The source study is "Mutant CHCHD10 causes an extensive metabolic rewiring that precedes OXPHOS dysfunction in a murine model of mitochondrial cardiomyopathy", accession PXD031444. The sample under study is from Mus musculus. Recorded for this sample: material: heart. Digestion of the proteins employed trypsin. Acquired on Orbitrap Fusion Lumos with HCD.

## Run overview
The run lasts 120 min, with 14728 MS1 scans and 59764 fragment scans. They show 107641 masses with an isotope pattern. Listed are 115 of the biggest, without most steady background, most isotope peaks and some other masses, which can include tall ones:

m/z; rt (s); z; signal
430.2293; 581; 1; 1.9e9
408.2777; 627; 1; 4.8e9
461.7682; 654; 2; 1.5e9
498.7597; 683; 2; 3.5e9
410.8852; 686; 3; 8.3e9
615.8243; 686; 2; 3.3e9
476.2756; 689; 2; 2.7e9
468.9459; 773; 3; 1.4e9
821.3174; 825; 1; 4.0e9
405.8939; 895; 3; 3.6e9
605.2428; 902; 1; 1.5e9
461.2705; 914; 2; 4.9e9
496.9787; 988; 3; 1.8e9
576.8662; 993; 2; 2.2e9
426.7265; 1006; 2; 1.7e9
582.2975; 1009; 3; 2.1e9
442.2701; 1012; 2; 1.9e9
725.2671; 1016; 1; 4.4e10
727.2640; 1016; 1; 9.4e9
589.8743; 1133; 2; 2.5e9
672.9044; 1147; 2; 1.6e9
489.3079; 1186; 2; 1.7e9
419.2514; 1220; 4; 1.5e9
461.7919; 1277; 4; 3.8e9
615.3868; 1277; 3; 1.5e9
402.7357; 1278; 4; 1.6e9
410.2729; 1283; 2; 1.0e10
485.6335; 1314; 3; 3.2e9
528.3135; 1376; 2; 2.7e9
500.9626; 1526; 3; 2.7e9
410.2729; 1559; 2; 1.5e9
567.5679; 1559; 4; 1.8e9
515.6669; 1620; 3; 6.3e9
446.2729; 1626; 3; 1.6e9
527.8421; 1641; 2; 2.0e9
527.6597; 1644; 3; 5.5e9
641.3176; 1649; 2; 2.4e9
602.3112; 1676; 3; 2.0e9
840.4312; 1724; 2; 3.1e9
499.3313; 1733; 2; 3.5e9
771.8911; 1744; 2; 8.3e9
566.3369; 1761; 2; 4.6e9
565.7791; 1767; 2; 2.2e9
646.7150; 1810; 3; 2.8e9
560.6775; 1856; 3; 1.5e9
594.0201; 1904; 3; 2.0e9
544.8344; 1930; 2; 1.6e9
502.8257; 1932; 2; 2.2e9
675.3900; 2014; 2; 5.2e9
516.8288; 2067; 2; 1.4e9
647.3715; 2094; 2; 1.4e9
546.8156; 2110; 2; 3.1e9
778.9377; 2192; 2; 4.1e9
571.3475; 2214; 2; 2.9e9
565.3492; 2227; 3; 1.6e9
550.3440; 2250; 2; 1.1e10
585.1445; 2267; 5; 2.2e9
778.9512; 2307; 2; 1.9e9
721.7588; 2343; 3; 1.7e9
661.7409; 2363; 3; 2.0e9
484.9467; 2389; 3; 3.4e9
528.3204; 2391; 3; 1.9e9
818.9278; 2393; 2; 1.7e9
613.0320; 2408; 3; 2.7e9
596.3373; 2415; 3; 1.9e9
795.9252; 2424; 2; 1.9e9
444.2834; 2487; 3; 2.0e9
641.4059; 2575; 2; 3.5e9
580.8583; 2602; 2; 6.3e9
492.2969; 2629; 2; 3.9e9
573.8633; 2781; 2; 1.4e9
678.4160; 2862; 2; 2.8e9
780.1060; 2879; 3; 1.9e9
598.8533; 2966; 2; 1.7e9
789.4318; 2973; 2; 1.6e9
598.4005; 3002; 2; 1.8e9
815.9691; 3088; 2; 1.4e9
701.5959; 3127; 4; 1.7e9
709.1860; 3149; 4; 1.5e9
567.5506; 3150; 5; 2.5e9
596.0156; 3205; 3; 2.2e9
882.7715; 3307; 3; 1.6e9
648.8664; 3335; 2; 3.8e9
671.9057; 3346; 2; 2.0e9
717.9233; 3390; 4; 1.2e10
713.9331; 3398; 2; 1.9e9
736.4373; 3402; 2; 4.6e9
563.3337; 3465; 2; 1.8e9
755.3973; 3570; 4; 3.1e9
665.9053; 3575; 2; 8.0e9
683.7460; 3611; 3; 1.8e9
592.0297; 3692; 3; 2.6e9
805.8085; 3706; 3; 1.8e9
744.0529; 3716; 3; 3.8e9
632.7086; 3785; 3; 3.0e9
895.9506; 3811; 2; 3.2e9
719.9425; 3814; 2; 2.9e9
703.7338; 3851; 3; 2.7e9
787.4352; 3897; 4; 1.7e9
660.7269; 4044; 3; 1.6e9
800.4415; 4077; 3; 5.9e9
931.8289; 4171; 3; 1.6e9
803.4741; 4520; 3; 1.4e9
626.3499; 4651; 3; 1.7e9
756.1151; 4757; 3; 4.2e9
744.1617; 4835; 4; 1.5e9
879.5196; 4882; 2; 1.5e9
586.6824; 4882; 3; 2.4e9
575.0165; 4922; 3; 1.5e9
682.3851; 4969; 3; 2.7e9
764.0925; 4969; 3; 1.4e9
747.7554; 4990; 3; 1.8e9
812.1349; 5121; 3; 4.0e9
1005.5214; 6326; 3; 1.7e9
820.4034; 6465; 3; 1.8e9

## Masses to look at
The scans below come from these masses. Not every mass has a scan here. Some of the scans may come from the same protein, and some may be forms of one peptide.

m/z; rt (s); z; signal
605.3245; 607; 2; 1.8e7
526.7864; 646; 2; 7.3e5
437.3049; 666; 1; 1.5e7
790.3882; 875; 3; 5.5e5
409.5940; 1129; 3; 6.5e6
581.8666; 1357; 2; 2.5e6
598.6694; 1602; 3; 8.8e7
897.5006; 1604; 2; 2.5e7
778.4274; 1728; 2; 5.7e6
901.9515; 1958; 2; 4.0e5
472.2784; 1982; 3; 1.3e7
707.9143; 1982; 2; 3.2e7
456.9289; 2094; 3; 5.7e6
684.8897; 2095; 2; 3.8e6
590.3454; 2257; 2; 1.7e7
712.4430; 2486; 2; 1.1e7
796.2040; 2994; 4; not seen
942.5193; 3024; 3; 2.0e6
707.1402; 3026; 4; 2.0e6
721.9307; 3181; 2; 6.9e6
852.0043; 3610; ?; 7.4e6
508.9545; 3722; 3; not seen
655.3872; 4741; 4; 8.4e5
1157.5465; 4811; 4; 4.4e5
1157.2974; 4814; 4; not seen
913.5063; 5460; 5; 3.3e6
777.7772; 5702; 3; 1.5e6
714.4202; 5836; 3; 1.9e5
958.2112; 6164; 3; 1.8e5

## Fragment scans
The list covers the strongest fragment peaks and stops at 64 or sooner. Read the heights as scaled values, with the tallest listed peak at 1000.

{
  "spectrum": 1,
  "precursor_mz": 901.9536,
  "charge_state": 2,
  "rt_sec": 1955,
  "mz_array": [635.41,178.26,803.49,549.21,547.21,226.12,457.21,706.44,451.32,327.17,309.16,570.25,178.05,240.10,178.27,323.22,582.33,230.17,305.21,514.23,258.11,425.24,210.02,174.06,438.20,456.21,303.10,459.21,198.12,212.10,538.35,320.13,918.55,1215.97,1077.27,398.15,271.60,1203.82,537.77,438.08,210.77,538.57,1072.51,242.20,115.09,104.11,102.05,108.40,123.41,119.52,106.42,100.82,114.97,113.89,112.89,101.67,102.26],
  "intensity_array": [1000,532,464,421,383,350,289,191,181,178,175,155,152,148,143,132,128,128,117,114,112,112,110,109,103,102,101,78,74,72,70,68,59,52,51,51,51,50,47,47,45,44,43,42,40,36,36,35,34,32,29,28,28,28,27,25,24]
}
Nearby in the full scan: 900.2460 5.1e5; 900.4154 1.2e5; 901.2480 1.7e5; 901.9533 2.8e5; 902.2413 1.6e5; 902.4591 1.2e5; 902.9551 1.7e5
Identified fragments: 451.32: y1 | 538.35: y2 | 635.41: y3 | 706.44: y4 | 803.49: y5 | 174.06: b1 | 303.10: b2 | 309.16: internal PQT-18 | 327.17: internal PQT | 456.21: internal PQTE | 570.25: internal PQTEN | 102.05: Imm-E | 305.21: tag ion
Assignment: [+42.0106]-MEQPQTENPAPSK[+304.2071] (prob. 99%)
Source protein: Ubiquitin carboxyl-terminal hydrolase MINDY-1 (Mindy1, Q76LS9)

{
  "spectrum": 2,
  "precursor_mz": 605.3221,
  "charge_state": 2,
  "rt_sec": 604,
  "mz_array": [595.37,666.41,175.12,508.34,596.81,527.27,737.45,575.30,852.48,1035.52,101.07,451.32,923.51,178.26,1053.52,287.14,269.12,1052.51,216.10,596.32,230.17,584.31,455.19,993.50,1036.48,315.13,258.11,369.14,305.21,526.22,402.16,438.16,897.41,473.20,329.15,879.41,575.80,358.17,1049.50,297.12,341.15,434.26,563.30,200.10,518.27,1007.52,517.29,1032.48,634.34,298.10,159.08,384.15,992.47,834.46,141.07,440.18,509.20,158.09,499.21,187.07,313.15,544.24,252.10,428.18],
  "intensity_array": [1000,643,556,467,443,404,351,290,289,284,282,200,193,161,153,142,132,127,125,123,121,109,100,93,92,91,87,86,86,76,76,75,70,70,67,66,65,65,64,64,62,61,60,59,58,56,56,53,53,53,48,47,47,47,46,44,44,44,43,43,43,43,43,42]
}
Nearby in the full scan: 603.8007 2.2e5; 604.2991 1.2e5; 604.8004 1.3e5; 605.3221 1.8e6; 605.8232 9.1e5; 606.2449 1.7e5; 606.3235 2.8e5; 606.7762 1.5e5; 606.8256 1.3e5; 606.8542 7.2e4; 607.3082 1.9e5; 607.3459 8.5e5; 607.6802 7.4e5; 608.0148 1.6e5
Identified fragments: 175.12: y1 | 434.26: b1 | 563.30: b2 | 634.34: b3 | 1035.52: b6 | 518.27: b6^2 | 158.09: y1-17 | 596.32: p-18^2 | 596.81: p-17^2 | 305.21: tag ion
Assignment: [+304.2071]-EEAMNRR (prob. 95%)
Source protein: 26S proteasome non-ATPase regulatory subunit 9 (Psmd9, Q9CR00)

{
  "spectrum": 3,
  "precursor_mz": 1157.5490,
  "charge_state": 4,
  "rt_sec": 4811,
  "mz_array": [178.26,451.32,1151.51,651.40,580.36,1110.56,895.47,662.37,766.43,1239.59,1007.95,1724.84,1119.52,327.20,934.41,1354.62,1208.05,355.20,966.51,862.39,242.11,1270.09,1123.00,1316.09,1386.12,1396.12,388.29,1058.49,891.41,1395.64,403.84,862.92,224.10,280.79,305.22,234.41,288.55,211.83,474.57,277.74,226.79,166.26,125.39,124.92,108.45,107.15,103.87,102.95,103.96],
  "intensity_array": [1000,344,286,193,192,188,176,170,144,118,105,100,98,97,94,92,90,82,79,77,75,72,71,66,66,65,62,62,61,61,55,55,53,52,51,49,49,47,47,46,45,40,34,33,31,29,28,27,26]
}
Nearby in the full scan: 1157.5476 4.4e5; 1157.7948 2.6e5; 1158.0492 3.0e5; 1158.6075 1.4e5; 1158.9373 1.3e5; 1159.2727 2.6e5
Identified fragments: 451.32: y1 | 580.36: y2 | 651.40: y3 | 766.43: y4 | 895.47: y5 | 966.51: y6 | 1110.56: y8 | 1724.84: y14 | 862.92: y14^2 | 662.37: b3 | 862.39: b11^2 | 934.41: b13^2 | 1007.95: b14^2 | 1123.00: b16^2 | 1151.51: b17^2 | 1208.05: b18^2 | 1316.09: b20^2 | 1386.12: b22-18^2 | 224.10: internal PSG-18 | 242.11: internal PSG | 355.20: internal LPSG | 305.22: tag ion
Assignment: [+304.2071]-LEDQM[+15.9949]QEDREEGSFTEGLSEASLPSGLMEGSAEDAEK[+304.2071] isolated at M+1 (prob. 99%)
Source protein: Caveolae-associated protein 2 (Cavin2, Q63918)

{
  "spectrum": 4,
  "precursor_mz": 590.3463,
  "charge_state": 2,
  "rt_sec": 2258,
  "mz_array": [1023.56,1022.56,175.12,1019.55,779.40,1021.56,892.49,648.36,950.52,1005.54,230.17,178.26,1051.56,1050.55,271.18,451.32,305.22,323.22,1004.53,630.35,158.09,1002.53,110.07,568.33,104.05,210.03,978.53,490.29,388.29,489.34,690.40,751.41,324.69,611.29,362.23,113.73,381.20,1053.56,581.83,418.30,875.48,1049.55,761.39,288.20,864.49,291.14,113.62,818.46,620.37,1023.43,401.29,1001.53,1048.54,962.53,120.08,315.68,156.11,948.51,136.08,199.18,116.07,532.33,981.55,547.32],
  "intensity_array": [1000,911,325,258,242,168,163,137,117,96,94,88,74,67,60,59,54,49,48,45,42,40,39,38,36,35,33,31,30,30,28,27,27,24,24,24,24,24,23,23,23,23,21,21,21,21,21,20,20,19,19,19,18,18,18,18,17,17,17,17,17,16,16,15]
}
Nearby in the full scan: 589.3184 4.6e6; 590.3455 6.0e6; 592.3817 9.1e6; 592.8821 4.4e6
Identified fragments: 175.12: y1 | 288.20: y2 | 401.29: y3 | 532.33: y4 | 690.40: y6 | 818.46: y7 | 362.23: b1 | 490.29: b2 | 547.32: b3 | 648.36: b4 | 779.40: b5 | 892.49: b6 | 158.09: y1-17 | 271.18: y2-17 | 630.35: b4-18 | 761.39: b5-18 | 620.37: a4 | 751.41: a5 | 864.49: a6 | 581.83: p-17^2 | 104.05: Imm-M | 305.22: tag ion
Assignment: [+304.2071]-GQGTMLLR (prob. 99%)
Source protein: Chondroitin sulfate proteoglycan 4 (Cspg4, Q8VHY0)

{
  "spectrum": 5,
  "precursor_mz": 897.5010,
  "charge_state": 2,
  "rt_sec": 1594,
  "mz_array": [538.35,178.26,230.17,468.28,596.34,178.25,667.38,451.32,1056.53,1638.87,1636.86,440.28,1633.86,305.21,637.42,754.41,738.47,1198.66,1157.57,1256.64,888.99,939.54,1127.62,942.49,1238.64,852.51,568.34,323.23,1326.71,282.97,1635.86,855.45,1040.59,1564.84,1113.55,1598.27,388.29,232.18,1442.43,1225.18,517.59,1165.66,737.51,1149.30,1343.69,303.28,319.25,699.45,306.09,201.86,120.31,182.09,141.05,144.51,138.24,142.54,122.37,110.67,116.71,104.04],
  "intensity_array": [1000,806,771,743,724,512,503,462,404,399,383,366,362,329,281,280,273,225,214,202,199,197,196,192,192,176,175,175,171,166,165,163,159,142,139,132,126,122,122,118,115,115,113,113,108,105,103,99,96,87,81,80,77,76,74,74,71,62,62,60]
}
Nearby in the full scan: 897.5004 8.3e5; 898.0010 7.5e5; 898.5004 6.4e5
Identified fragments: 451.32: y1 | 538.35: y2 | 637.42: y3 | 738.47: y4 | 852.51: y5 | 939.54: y6 | 1040.59: y7 | 1127.62: y8 | 1198.66: y9 | 1326.71: y10 | 468.28: b1 | 596.34: b2 | 667.38: b3 | 754.41: b4 | 855.45: b5 | 942.49: b6 | 1056.53: b7 | 1157.57: b8 | 1256.64: b9 | 1343.69: b10 | 1238.64: b9-18 | 440.28: a1 | 568.34: a2 | 888.99: p-17^2 | 305.21: tag ion
Assignment: [+304.2071]-YQASTSNTVSK[+304.2071] (prob. 99%)
Source protein: Caveolae-associated protein 2 (Cavin2, Q63918)

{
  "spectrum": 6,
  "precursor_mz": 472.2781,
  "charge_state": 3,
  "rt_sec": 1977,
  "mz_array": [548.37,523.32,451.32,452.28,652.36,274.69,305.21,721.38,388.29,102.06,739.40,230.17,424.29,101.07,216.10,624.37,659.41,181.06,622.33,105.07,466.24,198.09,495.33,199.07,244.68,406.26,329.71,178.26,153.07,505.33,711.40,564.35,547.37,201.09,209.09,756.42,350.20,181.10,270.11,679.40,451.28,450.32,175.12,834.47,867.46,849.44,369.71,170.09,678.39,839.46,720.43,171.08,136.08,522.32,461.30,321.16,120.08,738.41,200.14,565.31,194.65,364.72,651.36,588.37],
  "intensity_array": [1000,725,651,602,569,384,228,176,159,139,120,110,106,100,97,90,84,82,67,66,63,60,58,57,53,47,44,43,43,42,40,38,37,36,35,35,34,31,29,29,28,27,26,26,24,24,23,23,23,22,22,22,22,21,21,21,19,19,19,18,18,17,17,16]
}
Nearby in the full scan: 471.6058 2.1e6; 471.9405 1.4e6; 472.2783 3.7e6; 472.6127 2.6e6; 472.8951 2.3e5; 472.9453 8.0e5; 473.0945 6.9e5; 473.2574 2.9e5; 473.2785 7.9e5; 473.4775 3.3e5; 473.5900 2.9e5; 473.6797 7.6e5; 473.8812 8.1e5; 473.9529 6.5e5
Identified fragments: 451.32: y1 | 548.37: y2 | 274.69: y2^2 | 452.28: b1 | 523.32: b2 | 652.36: b3 | 739.40: b4 | 867.46: b5 | 659.41: y3-17 | 721.38: b4-18 | 849.44: b5-18 | 424.29: a1 | 495.33: a2 | 624.37: a3 | 711.40: a4 | 839.46: a5 | 198.09: internal SQ-18 | 201.09: internal AE | 216.10: internal SQ | 101.07: Imm-Q | 102.06: Imm-E | 120.08: Imm-F | 305.21: tag ion
Assignment: [+304.2071]-FAESQPK[+304.2071] (prob. 99%)
Source protein: Elongation factor 1-gamma (Eef1g, Q9D8N0)

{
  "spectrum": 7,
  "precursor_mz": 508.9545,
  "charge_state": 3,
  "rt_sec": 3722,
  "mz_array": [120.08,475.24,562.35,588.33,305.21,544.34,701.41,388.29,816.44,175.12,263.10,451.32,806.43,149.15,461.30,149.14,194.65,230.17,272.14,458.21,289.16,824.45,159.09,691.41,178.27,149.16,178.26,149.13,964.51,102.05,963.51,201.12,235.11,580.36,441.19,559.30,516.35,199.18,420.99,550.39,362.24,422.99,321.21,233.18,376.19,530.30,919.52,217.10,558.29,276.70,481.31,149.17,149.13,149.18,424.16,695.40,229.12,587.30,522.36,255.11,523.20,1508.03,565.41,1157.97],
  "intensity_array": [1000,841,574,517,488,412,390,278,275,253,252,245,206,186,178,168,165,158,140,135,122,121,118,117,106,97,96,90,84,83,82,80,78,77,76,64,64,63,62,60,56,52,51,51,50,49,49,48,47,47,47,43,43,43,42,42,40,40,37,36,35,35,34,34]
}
Identified fragments: none
Assignment: unassigned

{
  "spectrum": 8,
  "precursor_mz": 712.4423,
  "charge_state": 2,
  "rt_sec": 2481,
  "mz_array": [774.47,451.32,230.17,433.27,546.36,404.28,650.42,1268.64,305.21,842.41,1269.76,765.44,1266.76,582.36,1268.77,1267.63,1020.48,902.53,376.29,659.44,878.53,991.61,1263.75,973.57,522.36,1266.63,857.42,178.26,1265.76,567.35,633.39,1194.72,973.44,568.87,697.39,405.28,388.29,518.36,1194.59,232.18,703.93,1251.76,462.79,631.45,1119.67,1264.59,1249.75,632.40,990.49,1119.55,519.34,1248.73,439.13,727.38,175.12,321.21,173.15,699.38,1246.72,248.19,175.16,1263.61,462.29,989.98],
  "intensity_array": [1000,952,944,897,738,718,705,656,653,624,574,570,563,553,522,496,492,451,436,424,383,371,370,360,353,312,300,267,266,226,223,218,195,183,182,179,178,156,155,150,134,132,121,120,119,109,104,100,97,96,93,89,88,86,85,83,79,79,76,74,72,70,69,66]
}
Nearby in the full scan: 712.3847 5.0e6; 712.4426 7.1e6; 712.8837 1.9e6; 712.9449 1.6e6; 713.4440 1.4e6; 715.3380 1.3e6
Identified fragments: 451.32: y1 | 522.36: y2 | 650.42: y3 | 765.44: y4 | 878.53: y5 | 991.61: y6 | 433.27: b1 | 546.36: b2 | 659.44: b3 | 774.47: b4 | 902.53: b5 | 973.57: b6 | 632.40: y3-18 | 633.39: y3-17 | 405.28: a1 | 518.36: a2 | 631.45: a3 | 703.93: p-17^2 | 305.21: tag ion
Assignment: [+304.2071]-QLIDQAK[+304.2071] (prob. 99%)
Source protein: Copper homeostasis protein cutC homolog (Cutc, Q9D8X1)

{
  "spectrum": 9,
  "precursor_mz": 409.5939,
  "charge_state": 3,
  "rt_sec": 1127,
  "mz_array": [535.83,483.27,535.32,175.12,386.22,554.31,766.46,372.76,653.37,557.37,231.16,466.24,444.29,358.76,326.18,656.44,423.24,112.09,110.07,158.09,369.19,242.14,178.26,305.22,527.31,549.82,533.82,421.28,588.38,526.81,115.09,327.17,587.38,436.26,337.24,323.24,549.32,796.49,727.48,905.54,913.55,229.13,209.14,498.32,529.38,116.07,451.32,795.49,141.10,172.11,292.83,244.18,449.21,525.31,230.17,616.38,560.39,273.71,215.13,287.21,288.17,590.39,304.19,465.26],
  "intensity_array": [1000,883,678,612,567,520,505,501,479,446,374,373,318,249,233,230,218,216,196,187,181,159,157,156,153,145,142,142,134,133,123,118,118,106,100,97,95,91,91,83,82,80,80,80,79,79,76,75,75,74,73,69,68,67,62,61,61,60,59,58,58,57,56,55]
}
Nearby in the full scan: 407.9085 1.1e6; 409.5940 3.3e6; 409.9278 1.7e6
Identified fragments: 175.12: y1 | 386.22: y4 | 483.27: y5 | 242.14: y5^2 | 554.31: y6 | 653.37: y7 | 766.46: y8 | 231.16: b1^2 | 337.24: b3^2 | 372.76: b4^2 | 421.28: b5^2 | 498.32: b7^2 | 158.09: y1-17 | 369.19: y4-17 | 466.24: y5-17 | 557.37: b2-17 | 656.44: b3-17 | 727.48: b4-17 | 112.09: Imm-R-17 | 305.22: tag ion
Assignment: [+304.2071]-RIVAPPGGR (prob. 99%)
Source protein: Dihydropyrimidinase-related protein 2 (Dpysl2, O08553) (or a close relative)

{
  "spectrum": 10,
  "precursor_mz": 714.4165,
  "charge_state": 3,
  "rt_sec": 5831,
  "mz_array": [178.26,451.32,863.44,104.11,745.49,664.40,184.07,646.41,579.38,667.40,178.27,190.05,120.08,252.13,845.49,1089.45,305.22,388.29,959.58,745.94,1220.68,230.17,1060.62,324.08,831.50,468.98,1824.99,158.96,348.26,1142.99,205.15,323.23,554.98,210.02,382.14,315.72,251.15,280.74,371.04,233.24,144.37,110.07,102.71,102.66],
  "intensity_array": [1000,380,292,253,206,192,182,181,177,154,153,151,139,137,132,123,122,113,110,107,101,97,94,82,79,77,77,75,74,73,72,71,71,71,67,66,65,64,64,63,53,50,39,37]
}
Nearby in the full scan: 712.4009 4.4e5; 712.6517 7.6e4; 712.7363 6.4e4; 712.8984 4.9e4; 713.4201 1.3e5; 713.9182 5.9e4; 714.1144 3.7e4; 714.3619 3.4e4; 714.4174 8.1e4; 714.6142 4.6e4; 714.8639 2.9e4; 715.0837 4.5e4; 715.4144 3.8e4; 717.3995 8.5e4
Identified fragments: 451.32: y1 | 667.40: y3 | 646.41: b3 | 745.49: b4 | 959.58: b6 | 1060.62: b7 | 120.08: Imm-F | 305.22: tag ion
Assignment: [+304.2071]-DLLVVDTPGLFDTK[+304.2071] (prob. 90%)
Source protein: GTPase, IMAP family member 7 (Gimap7, Q8R379)

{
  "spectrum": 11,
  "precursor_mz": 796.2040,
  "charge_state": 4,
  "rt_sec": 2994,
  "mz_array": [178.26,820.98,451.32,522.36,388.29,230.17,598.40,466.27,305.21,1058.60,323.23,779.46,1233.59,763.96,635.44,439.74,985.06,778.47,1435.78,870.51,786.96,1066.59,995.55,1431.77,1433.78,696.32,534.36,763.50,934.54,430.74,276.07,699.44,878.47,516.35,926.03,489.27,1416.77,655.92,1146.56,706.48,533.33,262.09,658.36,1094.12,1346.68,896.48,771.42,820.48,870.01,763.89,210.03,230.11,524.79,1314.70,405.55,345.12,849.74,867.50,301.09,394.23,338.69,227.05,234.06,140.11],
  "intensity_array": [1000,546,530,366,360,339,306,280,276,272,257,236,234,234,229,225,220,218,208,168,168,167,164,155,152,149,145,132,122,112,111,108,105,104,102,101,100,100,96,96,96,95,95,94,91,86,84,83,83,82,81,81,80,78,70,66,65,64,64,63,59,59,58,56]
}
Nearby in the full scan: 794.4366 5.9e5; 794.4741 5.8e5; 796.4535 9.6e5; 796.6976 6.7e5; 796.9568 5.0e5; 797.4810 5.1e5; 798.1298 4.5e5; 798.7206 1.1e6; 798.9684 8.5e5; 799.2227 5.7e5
Identified fragments: 451.32: y1 | 522.36: y2 | 635.44: y3 | 706.48: y4 | 763.50: y5 | 598.40: y6^2 | 655.92: y7^2 | 763.96: y9^2 | 820.98: y10^2 | 870.51: y11^2 | 934.54: y12^2 | 985.06: y13^2 | 1058.60: y14^2 | 1094.12: y15^2 | 534.36: b2 | 896.48: b5 | 995.55: b6 | 1066.59: b7 | 1314.70: b9 | 771.42: b11^2 | 926.03: y12-17^2 | 516.35: b2-18 | 338.69: b3-18^2 | 878.47: b5-18 | 439.74: b5-18^2 | 489.27: b6-18^2 | 524.79: b7-18^2 | 230.11: internal TQ | 262.09: internal TC[+57.0215] | 305.21: tag ion
Assignment: K[+304.2071]TC[+57.0215]TTVAFTQVNSEDK[+304.2071]GALAK[+304.2071] (prob. 99%)
Source protein: Large ribosomal subunit protein eL8 (Rpl7a, P12970)

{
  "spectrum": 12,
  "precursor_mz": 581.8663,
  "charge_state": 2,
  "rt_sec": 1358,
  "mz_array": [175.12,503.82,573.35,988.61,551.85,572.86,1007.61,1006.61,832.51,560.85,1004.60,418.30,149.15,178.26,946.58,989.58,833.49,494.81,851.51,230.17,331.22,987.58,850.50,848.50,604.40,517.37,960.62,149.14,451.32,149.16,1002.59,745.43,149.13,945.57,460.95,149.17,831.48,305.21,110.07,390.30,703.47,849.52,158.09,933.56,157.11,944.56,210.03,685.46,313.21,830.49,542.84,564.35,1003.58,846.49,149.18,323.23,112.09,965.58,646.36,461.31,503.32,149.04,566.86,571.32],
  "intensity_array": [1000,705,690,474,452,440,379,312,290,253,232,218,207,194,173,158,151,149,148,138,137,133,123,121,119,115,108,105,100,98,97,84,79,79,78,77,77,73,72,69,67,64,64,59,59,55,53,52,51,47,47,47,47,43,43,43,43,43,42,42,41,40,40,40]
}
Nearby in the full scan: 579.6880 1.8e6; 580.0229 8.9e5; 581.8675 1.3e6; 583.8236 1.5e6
Identified fragments: 175.12: y1 | 331.22: y2 | 646.36: y5 | 745.43: y6 | 418.30: b1 | 517.37: b2 | 604.40: b3 | 703.47: b4 | 832.51: b5 | 988.61: b6 | 494.81: b6^2 | 157.11: y1-18 | 158.09: y1-17 | 313.21: y2-18 | 685.46: b4-18 | 390.30: a1 | 960.62: a6 | 572.86: p-18^2 | 573.35: p-17^2 | 112.09: Imm-R-17 | 305.21: tag ion
Assignment: [+304.2071]-IVSVERR (prob. 90%)
Source protein: Caveolae-associated protein 2 (Cavin2, Q63918)

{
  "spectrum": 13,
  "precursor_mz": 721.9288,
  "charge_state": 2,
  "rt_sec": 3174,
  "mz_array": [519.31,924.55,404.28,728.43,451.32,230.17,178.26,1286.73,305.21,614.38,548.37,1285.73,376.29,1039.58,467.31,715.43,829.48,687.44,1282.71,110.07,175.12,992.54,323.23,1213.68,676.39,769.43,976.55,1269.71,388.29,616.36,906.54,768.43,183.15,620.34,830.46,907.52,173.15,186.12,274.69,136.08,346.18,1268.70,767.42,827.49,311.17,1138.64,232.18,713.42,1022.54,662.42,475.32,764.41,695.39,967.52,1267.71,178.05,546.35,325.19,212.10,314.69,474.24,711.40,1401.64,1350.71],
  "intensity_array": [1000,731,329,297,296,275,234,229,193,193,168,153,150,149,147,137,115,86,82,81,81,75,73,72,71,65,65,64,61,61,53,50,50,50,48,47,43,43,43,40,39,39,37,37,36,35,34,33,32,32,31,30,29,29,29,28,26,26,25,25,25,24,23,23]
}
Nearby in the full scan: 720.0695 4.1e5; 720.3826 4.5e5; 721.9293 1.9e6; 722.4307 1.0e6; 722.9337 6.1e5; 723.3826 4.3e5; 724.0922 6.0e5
Identified fragments: none
Assignment: none found

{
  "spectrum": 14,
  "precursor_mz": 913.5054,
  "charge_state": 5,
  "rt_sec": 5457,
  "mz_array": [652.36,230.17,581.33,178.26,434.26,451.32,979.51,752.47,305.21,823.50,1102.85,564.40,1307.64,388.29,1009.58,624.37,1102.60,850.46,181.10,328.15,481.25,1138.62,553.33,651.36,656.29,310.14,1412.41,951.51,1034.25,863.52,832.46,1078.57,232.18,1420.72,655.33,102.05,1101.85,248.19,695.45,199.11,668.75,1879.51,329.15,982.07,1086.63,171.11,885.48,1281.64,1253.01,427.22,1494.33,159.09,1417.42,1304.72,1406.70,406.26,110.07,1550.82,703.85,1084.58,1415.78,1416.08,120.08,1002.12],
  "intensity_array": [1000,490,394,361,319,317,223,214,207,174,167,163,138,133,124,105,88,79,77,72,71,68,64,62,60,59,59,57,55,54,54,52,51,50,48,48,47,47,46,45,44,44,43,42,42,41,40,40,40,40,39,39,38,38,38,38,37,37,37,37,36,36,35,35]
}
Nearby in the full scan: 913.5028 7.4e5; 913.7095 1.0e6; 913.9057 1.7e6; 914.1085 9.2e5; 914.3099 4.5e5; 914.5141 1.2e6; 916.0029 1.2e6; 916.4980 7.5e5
Identified fragments: none
Assignment: no confident match

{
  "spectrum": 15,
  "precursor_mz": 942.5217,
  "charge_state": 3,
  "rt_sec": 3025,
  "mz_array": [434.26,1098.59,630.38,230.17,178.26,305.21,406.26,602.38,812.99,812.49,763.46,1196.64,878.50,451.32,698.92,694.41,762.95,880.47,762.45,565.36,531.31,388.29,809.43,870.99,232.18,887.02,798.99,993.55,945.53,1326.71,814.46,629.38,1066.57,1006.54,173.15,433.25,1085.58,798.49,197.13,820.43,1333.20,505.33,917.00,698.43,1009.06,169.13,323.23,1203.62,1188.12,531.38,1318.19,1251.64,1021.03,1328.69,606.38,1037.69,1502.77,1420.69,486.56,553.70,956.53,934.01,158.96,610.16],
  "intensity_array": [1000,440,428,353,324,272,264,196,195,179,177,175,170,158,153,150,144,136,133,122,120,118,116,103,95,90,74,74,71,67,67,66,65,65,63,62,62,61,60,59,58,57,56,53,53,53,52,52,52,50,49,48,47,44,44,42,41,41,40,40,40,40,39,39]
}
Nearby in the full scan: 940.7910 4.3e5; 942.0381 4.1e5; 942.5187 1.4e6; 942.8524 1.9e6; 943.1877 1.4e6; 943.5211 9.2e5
Identified fragments: 451.32: y1 | 565.36: y2 | 694.41: y3 | 809.43: y4 | 880.47: y5 | 993.55: y6 | 1251.64: y8 | 870.99: y10^2 | 1006.54: y13^2 | 1098.59: y15^2 | 1196.64: y17^2 | 434.26: b1 | 531.31: b2 | 630.38: b3 | 814.46: b5 | 956.53: b7 | 1085.58: b8 | 917.00: b12^2 | 1009.06: b14^2 | 1066.57: b15^2 | 1188.12: b17^2 | 406.26: a1 | 602.38: a3 | 169.13: internal PV-28 | 197.13: internal PV | 305.21: tag ion
Assignment: [+304.2071]-EPVPSAAEGK[+304.2071]EELADENK[+304.2071] (prob. 99%)
Source protein: Caveolae-associated protein 2 (Cavin2, Q63918)

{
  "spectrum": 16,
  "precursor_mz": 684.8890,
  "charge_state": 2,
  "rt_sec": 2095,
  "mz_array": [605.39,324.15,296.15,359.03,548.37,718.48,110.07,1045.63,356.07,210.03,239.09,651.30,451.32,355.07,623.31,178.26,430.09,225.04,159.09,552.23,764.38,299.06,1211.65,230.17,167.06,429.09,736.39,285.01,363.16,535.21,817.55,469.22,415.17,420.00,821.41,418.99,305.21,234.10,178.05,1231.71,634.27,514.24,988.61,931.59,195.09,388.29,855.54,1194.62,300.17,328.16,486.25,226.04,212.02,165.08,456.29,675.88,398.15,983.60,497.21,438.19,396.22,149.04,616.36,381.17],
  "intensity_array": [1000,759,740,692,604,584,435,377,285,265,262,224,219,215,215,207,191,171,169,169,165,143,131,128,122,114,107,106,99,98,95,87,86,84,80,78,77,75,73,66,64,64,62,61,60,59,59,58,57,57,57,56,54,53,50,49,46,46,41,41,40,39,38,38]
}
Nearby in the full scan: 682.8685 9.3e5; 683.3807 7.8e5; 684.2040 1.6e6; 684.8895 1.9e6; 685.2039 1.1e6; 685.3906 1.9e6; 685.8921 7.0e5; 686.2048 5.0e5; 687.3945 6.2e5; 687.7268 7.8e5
Identified fragments: 451.32: y1 | 548.37: y2 | 605.39: y3 | 718.48: y4 | 817.55: y5 | 931.59: y6 | 988.61: y7 | 1045.63: y8 | 1231.71: y9 | 616.36: y9^2 | 324.15: b2 | 381.17: b3 | 438.19: b4 | 552.23: b5 | 651.30: b6 | 764.38: b7 | 821.41: b8 | 363.16: b3-18 | 535.21: b5-17 | 634.27: b6-17 | 296.15: a2 | 623.31: a6 | 736.39: a7 | 675.88: p-18^2 | 328.16: internal GGNV | 415.17: internal WGGN | 110.07: Imm-H | 159.09: Imm-W | 305.21: tag ion
Assignment: HWGGNVLGPK[+304.2071] (prob. 99%)
Source protein: Large ribosomal subunit protein eL8 (Rpl7a, P12970)

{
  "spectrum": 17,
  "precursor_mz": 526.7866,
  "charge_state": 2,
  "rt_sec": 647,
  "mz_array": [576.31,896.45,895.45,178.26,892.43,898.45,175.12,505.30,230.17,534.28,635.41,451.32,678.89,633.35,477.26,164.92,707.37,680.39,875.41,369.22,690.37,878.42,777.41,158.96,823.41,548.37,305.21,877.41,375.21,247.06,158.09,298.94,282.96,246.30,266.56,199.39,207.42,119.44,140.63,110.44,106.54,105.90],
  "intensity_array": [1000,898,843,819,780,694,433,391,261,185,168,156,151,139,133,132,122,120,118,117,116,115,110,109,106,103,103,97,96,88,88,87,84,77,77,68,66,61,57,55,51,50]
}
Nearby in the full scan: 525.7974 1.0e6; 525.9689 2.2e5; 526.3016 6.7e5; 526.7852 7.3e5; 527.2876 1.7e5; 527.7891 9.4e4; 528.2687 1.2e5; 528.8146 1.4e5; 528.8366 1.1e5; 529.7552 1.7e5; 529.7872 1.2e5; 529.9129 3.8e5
Identified fragments: 175.12: y1 | 576.31: y6 | 477.26: b2 | 534.28: b3 | 633.35: b4 | 690.37: b5 | 777.41: b6 | 158.09: y1-17 | 305.21: tag ion
Assignment: [+304.2071]-GDGVGSTR (prob. 99%)
Source protein: Protein PRRC2A (Prrc2a, Q7TSC1)

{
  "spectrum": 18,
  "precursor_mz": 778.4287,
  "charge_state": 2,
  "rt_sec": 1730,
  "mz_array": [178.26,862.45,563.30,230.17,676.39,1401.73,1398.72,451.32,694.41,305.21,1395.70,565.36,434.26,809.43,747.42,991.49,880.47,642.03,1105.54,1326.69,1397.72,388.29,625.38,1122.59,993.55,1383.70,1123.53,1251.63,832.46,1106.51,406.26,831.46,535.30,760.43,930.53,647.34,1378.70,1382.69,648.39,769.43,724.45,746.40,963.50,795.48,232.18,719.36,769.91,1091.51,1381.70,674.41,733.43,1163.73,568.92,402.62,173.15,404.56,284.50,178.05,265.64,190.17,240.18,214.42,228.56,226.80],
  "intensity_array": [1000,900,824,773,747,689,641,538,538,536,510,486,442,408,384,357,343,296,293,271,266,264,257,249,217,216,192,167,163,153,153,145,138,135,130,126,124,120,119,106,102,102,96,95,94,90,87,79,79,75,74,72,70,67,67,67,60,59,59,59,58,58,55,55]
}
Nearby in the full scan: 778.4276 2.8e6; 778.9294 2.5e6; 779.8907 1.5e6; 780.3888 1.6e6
Relative to scan 15, the neutral mass is about 1269.70 Da lighter. Recurring here: that scan's b1, y1, y2, y3, y4, y5 and y6.
Identified fragments: 451.32: y1 | 565.36: y2 | 694.41: y3 | 809.43: y4 | 880.47: y5 | 993.55: y6 | 1122.59: y7 | 434.26: b1 | 563.30: b2 | 676.39: b3 | 747.42: b4 | 862.45: b5 | 991.49: b6 | 1105.54: b7 | 406.26: a1 | 535.30: a2 | 648.39: a3 | 963.50: a6 | 769.43: p-18^2 | 769.91: p-17^2 | 305.21: tag ion
Assignment: [+304.2071]-EELADENK[+304.2071] (prob. 99%)
Source protein: Caveolae-associated protein 2 (Cavin2, Q63918)
Probably mixed in: [+304.2071]-NNNLAVSSK[+304.2071], charge 2, m/z 777.96; its peaks: 625.38: y3 | 647.34: b3 | 724.45: y4 | 760.43: b4 | 795.48: y5 | 831.46: b5 | 930.53: b6

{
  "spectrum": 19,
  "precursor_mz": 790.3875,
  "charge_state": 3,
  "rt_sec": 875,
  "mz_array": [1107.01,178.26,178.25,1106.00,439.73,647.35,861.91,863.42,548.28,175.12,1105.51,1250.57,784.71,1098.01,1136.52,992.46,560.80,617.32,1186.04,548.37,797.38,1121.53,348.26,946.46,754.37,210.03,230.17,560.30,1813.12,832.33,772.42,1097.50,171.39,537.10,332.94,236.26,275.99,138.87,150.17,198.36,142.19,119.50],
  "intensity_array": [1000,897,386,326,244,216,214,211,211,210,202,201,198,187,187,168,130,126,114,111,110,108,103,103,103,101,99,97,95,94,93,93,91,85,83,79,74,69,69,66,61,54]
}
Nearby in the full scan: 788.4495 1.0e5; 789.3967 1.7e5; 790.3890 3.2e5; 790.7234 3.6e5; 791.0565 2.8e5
Identified fragments: 175.12: y1 | 548.28: y5 | 647.35: y6 | 863.42: y8 | 992.46: y9 | 1136.52: y11 | 1250.57: y12 | 439.73: b4^2 | 560.30: b6^2 | 617.32: b7^2 | 797.38: b11^2 | 861.91: b12^2 | 1098.01: b17^2 | 946.46: b14-17^2 | 784.71: p-17^3 | 560.80: b6^2+i
Assignment: [+304.2071]-RC[+57.0215]QEIQNGSESEVSASQR (prob. 99%)
Source protein: Protein SGT1 homolog (Sugt1, Q9CX34)

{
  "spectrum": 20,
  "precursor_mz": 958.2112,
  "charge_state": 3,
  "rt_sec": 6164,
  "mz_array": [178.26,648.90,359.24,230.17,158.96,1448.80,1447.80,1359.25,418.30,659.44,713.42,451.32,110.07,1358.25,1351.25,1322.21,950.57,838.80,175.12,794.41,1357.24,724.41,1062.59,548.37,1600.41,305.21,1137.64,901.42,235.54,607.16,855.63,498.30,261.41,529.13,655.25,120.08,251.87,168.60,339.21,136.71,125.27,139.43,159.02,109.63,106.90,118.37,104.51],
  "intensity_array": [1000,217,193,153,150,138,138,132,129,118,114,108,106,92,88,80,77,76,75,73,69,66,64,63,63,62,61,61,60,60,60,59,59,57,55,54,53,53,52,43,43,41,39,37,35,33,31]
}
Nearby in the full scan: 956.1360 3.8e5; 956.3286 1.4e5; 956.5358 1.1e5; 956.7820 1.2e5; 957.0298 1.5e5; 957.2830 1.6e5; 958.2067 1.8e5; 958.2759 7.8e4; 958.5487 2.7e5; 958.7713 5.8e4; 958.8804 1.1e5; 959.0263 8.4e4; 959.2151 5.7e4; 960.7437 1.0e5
Identified fragments: 175.12: y1 | 359.24: y3 | 724.41: y6 | 1447.80: y13 | 1062.59: y16^2 | 418.30: b1 | 648.90: b6^2 | 713.42: b7^2 | 110.07: Imm-H | 305.21: tag ion | 1448.80: y13+i
Assignment: [+304.2071]-LSIMK[+304.2071]DEPEAAELILHDALR (prob. 90%)
Source protein: Tetratricopeptide repeat protein 19, mitochondrial (Ttc19, Q8CC21)

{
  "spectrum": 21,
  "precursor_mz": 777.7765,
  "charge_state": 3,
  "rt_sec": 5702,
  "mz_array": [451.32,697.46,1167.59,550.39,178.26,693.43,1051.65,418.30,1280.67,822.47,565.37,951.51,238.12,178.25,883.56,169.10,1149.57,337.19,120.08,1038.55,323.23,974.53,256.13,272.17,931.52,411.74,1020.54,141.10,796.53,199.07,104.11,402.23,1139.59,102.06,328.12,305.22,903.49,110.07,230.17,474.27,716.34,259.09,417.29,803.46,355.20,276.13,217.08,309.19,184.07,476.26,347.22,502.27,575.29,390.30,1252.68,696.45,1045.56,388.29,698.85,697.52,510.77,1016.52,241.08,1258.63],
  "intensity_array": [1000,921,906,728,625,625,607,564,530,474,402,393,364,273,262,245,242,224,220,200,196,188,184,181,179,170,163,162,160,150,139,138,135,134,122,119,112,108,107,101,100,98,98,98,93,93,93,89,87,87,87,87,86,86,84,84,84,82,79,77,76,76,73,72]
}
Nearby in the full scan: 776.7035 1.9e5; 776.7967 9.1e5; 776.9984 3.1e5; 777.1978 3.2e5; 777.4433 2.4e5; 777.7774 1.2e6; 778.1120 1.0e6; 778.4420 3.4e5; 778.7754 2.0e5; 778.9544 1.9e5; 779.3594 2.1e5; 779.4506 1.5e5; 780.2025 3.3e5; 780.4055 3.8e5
Identified fragments: 451.32: y1 | 550.39: y2 | 697.46: y3 | 796.53: y4 | 883.56: y5 | 1051.65: y7 | 418.30: b1 | 565.37: b2 | 693.43: b3 | 822.47: b4 | 951.51: b5 | 1038.55: b6 | 1167.59: b7 | 1280.67: b8 | 1020.54: b6-18 | 1149.57: b7-18 | 390.30: a1 | 1139.59: a7 | 1252.68: a8 | 141.10: internal PA-28 | 169.10: internal PA | 199.07: internal ES-18 | 217.08: internal ES | 238.12: internal PAS-18 | 241.08: internal EE-18 | 256.13: internal PAS | 259.09: internal EE | 276.13: internal FQ | 355.20: internal PASV | 502.27: internal PASVF | 102.06: Imm-E | 120.08: Imm-F | 305.22: tag ion
Assignment: [+304.2071]-IFQEESEIPASVFVK[+304.2071] (prob. 99%)
Source protein: Caveolae-associated protein 2 (Cavin2, Q63918)

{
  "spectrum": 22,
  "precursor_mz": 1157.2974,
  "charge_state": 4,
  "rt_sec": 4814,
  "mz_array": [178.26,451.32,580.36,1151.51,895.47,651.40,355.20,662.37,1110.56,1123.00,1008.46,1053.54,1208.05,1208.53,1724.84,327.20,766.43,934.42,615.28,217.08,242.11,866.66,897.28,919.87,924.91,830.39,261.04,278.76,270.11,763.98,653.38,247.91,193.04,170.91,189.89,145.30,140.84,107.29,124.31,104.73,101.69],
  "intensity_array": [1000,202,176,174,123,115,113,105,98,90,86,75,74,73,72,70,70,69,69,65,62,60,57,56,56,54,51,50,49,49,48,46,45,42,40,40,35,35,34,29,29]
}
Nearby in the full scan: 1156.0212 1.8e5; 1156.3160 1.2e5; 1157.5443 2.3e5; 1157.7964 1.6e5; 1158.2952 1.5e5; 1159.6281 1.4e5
Identified fragments: 451.32: y1 | 580.36: y2 | 651.40: y3 | 766.43: y4 | 895.47: y5 | 1053.54: y7 | 1110.56: y8 | 1724.84: y14 | 662.37: b3 | 934.42: b13^2 | 1123.00: b16^2 | 1151.51: b17^2 | 1208.05: b18^2 | 242.11: internal PSG | 355.20: internal LPSG | 615.28: internal PSGLME
Assignment: [+304.2071]-LEDQM[+15.9949]QEDREEGSFTEGLSEASLPSGLMEGSAEDAEK[+304.2071] (prob. 90%)
Source protein: Caveolae-associated protein 2 (Cavin2, Q63918)

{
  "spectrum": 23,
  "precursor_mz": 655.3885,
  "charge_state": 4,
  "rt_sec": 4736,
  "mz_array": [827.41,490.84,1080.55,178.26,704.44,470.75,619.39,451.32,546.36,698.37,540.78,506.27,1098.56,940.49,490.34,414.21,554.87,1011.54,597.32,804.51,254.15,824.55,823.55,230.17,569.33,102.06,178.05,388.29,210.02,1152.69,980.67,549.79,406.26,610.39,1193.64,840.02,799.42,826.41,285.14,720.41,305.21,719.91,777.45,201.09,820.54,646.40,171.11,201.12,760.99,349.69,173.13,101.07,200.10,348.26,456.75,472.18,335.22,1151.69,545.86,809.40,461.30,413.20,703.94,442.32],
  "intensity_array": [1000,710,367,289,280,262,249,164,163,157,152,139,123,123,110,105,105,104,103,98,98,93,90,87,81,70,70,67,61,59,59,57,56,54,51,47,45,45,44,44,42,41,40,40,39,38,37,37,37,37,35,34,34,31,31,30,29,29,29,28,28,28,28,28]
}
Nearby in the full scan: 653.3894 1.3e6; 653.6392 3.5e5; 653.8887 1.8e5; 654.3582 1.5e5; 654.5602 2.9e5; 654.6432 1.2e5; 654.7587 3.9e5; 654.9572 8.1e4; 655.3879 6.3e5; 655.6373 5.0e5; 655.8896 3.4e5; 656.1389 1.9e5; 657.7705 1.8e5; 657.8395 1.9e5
Identified fragments: 451.32: y1 | 442.32: y2^2 | 980.67: y3 | 490.84: y3^2 | 554.87: y4^2 | 619.39: y5^2 | 704.44: y7^2 | 760.99: y8^2 | 804.51: y9^2 | 840.02: y10^2 | 406.26: b1 | 569.33: b2 | 698.37: b3 | 827.41: b4 | 940.49: b5 | 1011.54: b6 | 1098.56: b7 | 546.36: y4-17^2 | 610.39: y5-18^2 | 646.40: y6-17^2 | 809.40: b4-18 | 1080.55: b7-18 | 1193.64: b8-18 | 799.42: a4 | 171.11: internal VA | 173.13: internal SL-28 | 201.09: internal AE | 201.12: internal SL | 101.07: Imm-Q | 102.06: Imm-E | 305.21: tag ion
Assignment: [+304.2071]-TYEEIASLVAEQPK[+304.2071]K[+304.2071] (prob. 99%)
Source protein: Sorting nexin-9 (Snx9, Q91VH2)

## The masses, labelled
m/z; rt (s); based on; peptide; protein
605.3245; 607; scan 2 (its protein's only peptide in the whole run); [+304.2071]-EEAMNRR; Psmd9 (rests on one peptide)
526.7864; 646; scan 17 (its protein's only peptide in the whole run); [+304.2071]-GDGVGSTR; Prrc2a (rests on one peptide)
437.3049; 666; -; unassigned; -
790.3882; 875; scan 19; [+304.2071]-RC[+57.0215]QEIQNGSESEVSASQR; Sugt1
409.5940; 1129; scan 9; [+304.2071]-RIVAPPGGR; Dpysl2 (or a close relative)
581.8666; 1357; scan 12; [+304.2071]-IVSVERR; Cavin2
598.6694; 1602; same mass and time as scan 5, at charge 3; [+304.2071]-YQASTSNTVSK[+304.2071]; Cavin2
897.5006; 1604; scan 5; [+304.2071]-YQASTSNTVSK[+304.2071]; Cavin2
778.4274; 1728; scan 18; [+304.2071]-EELADENK[+304.2071]; Cavin2
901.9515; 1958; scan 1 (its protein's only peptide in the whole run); [+42.0106]-MEQPQTENPAPSK[+304.2071]; Mindy1 (rests on one peptide)
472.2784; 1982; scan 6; [+304.2071]-FAESQPK[+304.2071]; Eef1g
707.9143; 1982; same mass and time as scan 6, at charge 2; [+304.2071]-FAESQPK[+304.2071]; Eef1g
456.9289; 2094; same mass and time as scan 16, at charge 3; HWGGNVLGPK[+304.2071]; Rpl7a
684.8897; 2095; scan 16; HWGGNVLGPK[+304.2071]; Rpl7a
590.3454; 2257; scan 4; [+304.2071]-GQGTMLLR; Cspg4
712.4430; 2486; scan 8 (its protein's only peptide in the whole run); [+304.2071]-QLIDQAK[+304.2071]; Cutc (rests on one peptide)
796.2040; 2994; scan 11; K[+304.2071]TC[+57.0215]TTVAFTQVNSEDK[+304.2071]GALAK[+304.2071]; Rpl7a
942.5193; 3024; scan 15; [+304.2071]-EPVPSAAEGK[+304.2071]EELADENK[+304.2071]; Cavin2
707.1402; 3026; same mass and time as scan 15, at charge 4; [+304.2071]-EPVPSAAEGK[+304.2071]EELADENK[+304.2071]; Cavin2
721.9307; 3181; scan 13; unassigned; -
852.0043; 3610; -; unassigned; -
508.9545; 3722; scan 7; unassigned; -
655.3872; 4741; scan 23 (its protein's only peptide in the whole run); [+304.2071]-TYEEIASLVAEQPK[+304.2071]K[+304.2071]; Snx9 (rests on one peptide)
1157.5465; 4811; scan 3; [+304.2071]-LEDQM[+15.9949]QEDREEGSFTEGLSEASLPSGLMEGSAEDAEK[+304.2071] isolated at M+1; Cavin2
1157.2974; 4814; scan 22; [+304.2071]-LEDQM[+15.9949]QEDREEGSFTEGLSEASLPSGLMEGSAEDAEK[+304.2071]; Cavin2
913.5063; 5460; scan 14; unassigned; -
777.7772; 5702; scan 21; [+304.2071]-IFQEESEIPASVFVK[+304.2071]; Cavin2
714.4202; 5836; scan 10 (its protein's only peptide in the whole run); [+304.2071]-DLLVVDTPGLFDTK[+304.2071]; Gimap7 (rests on one peptide)
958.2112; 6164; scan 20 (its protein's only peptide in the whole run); [+304.2071]-LSIMK[+304.2071]DEPEAAELILHDALR; Ttc19 (rests on one peptide)

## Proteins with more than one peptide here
- Scans 3, 5, 12, 15, 18, 21 and 22: 6 peptides of Caveolae-associated protein 2 (Cavin2, Q63918). These scans cover residues 103-113, 159-191, 262-268 and 315-351 of its 418 residues.
- Scans 11 and 16: 2 peptides of Large ribosomal subunit protein eL8 (Rpl7a, P12970). These scans cover residues 197-217 and 236-245 of its 266 residues.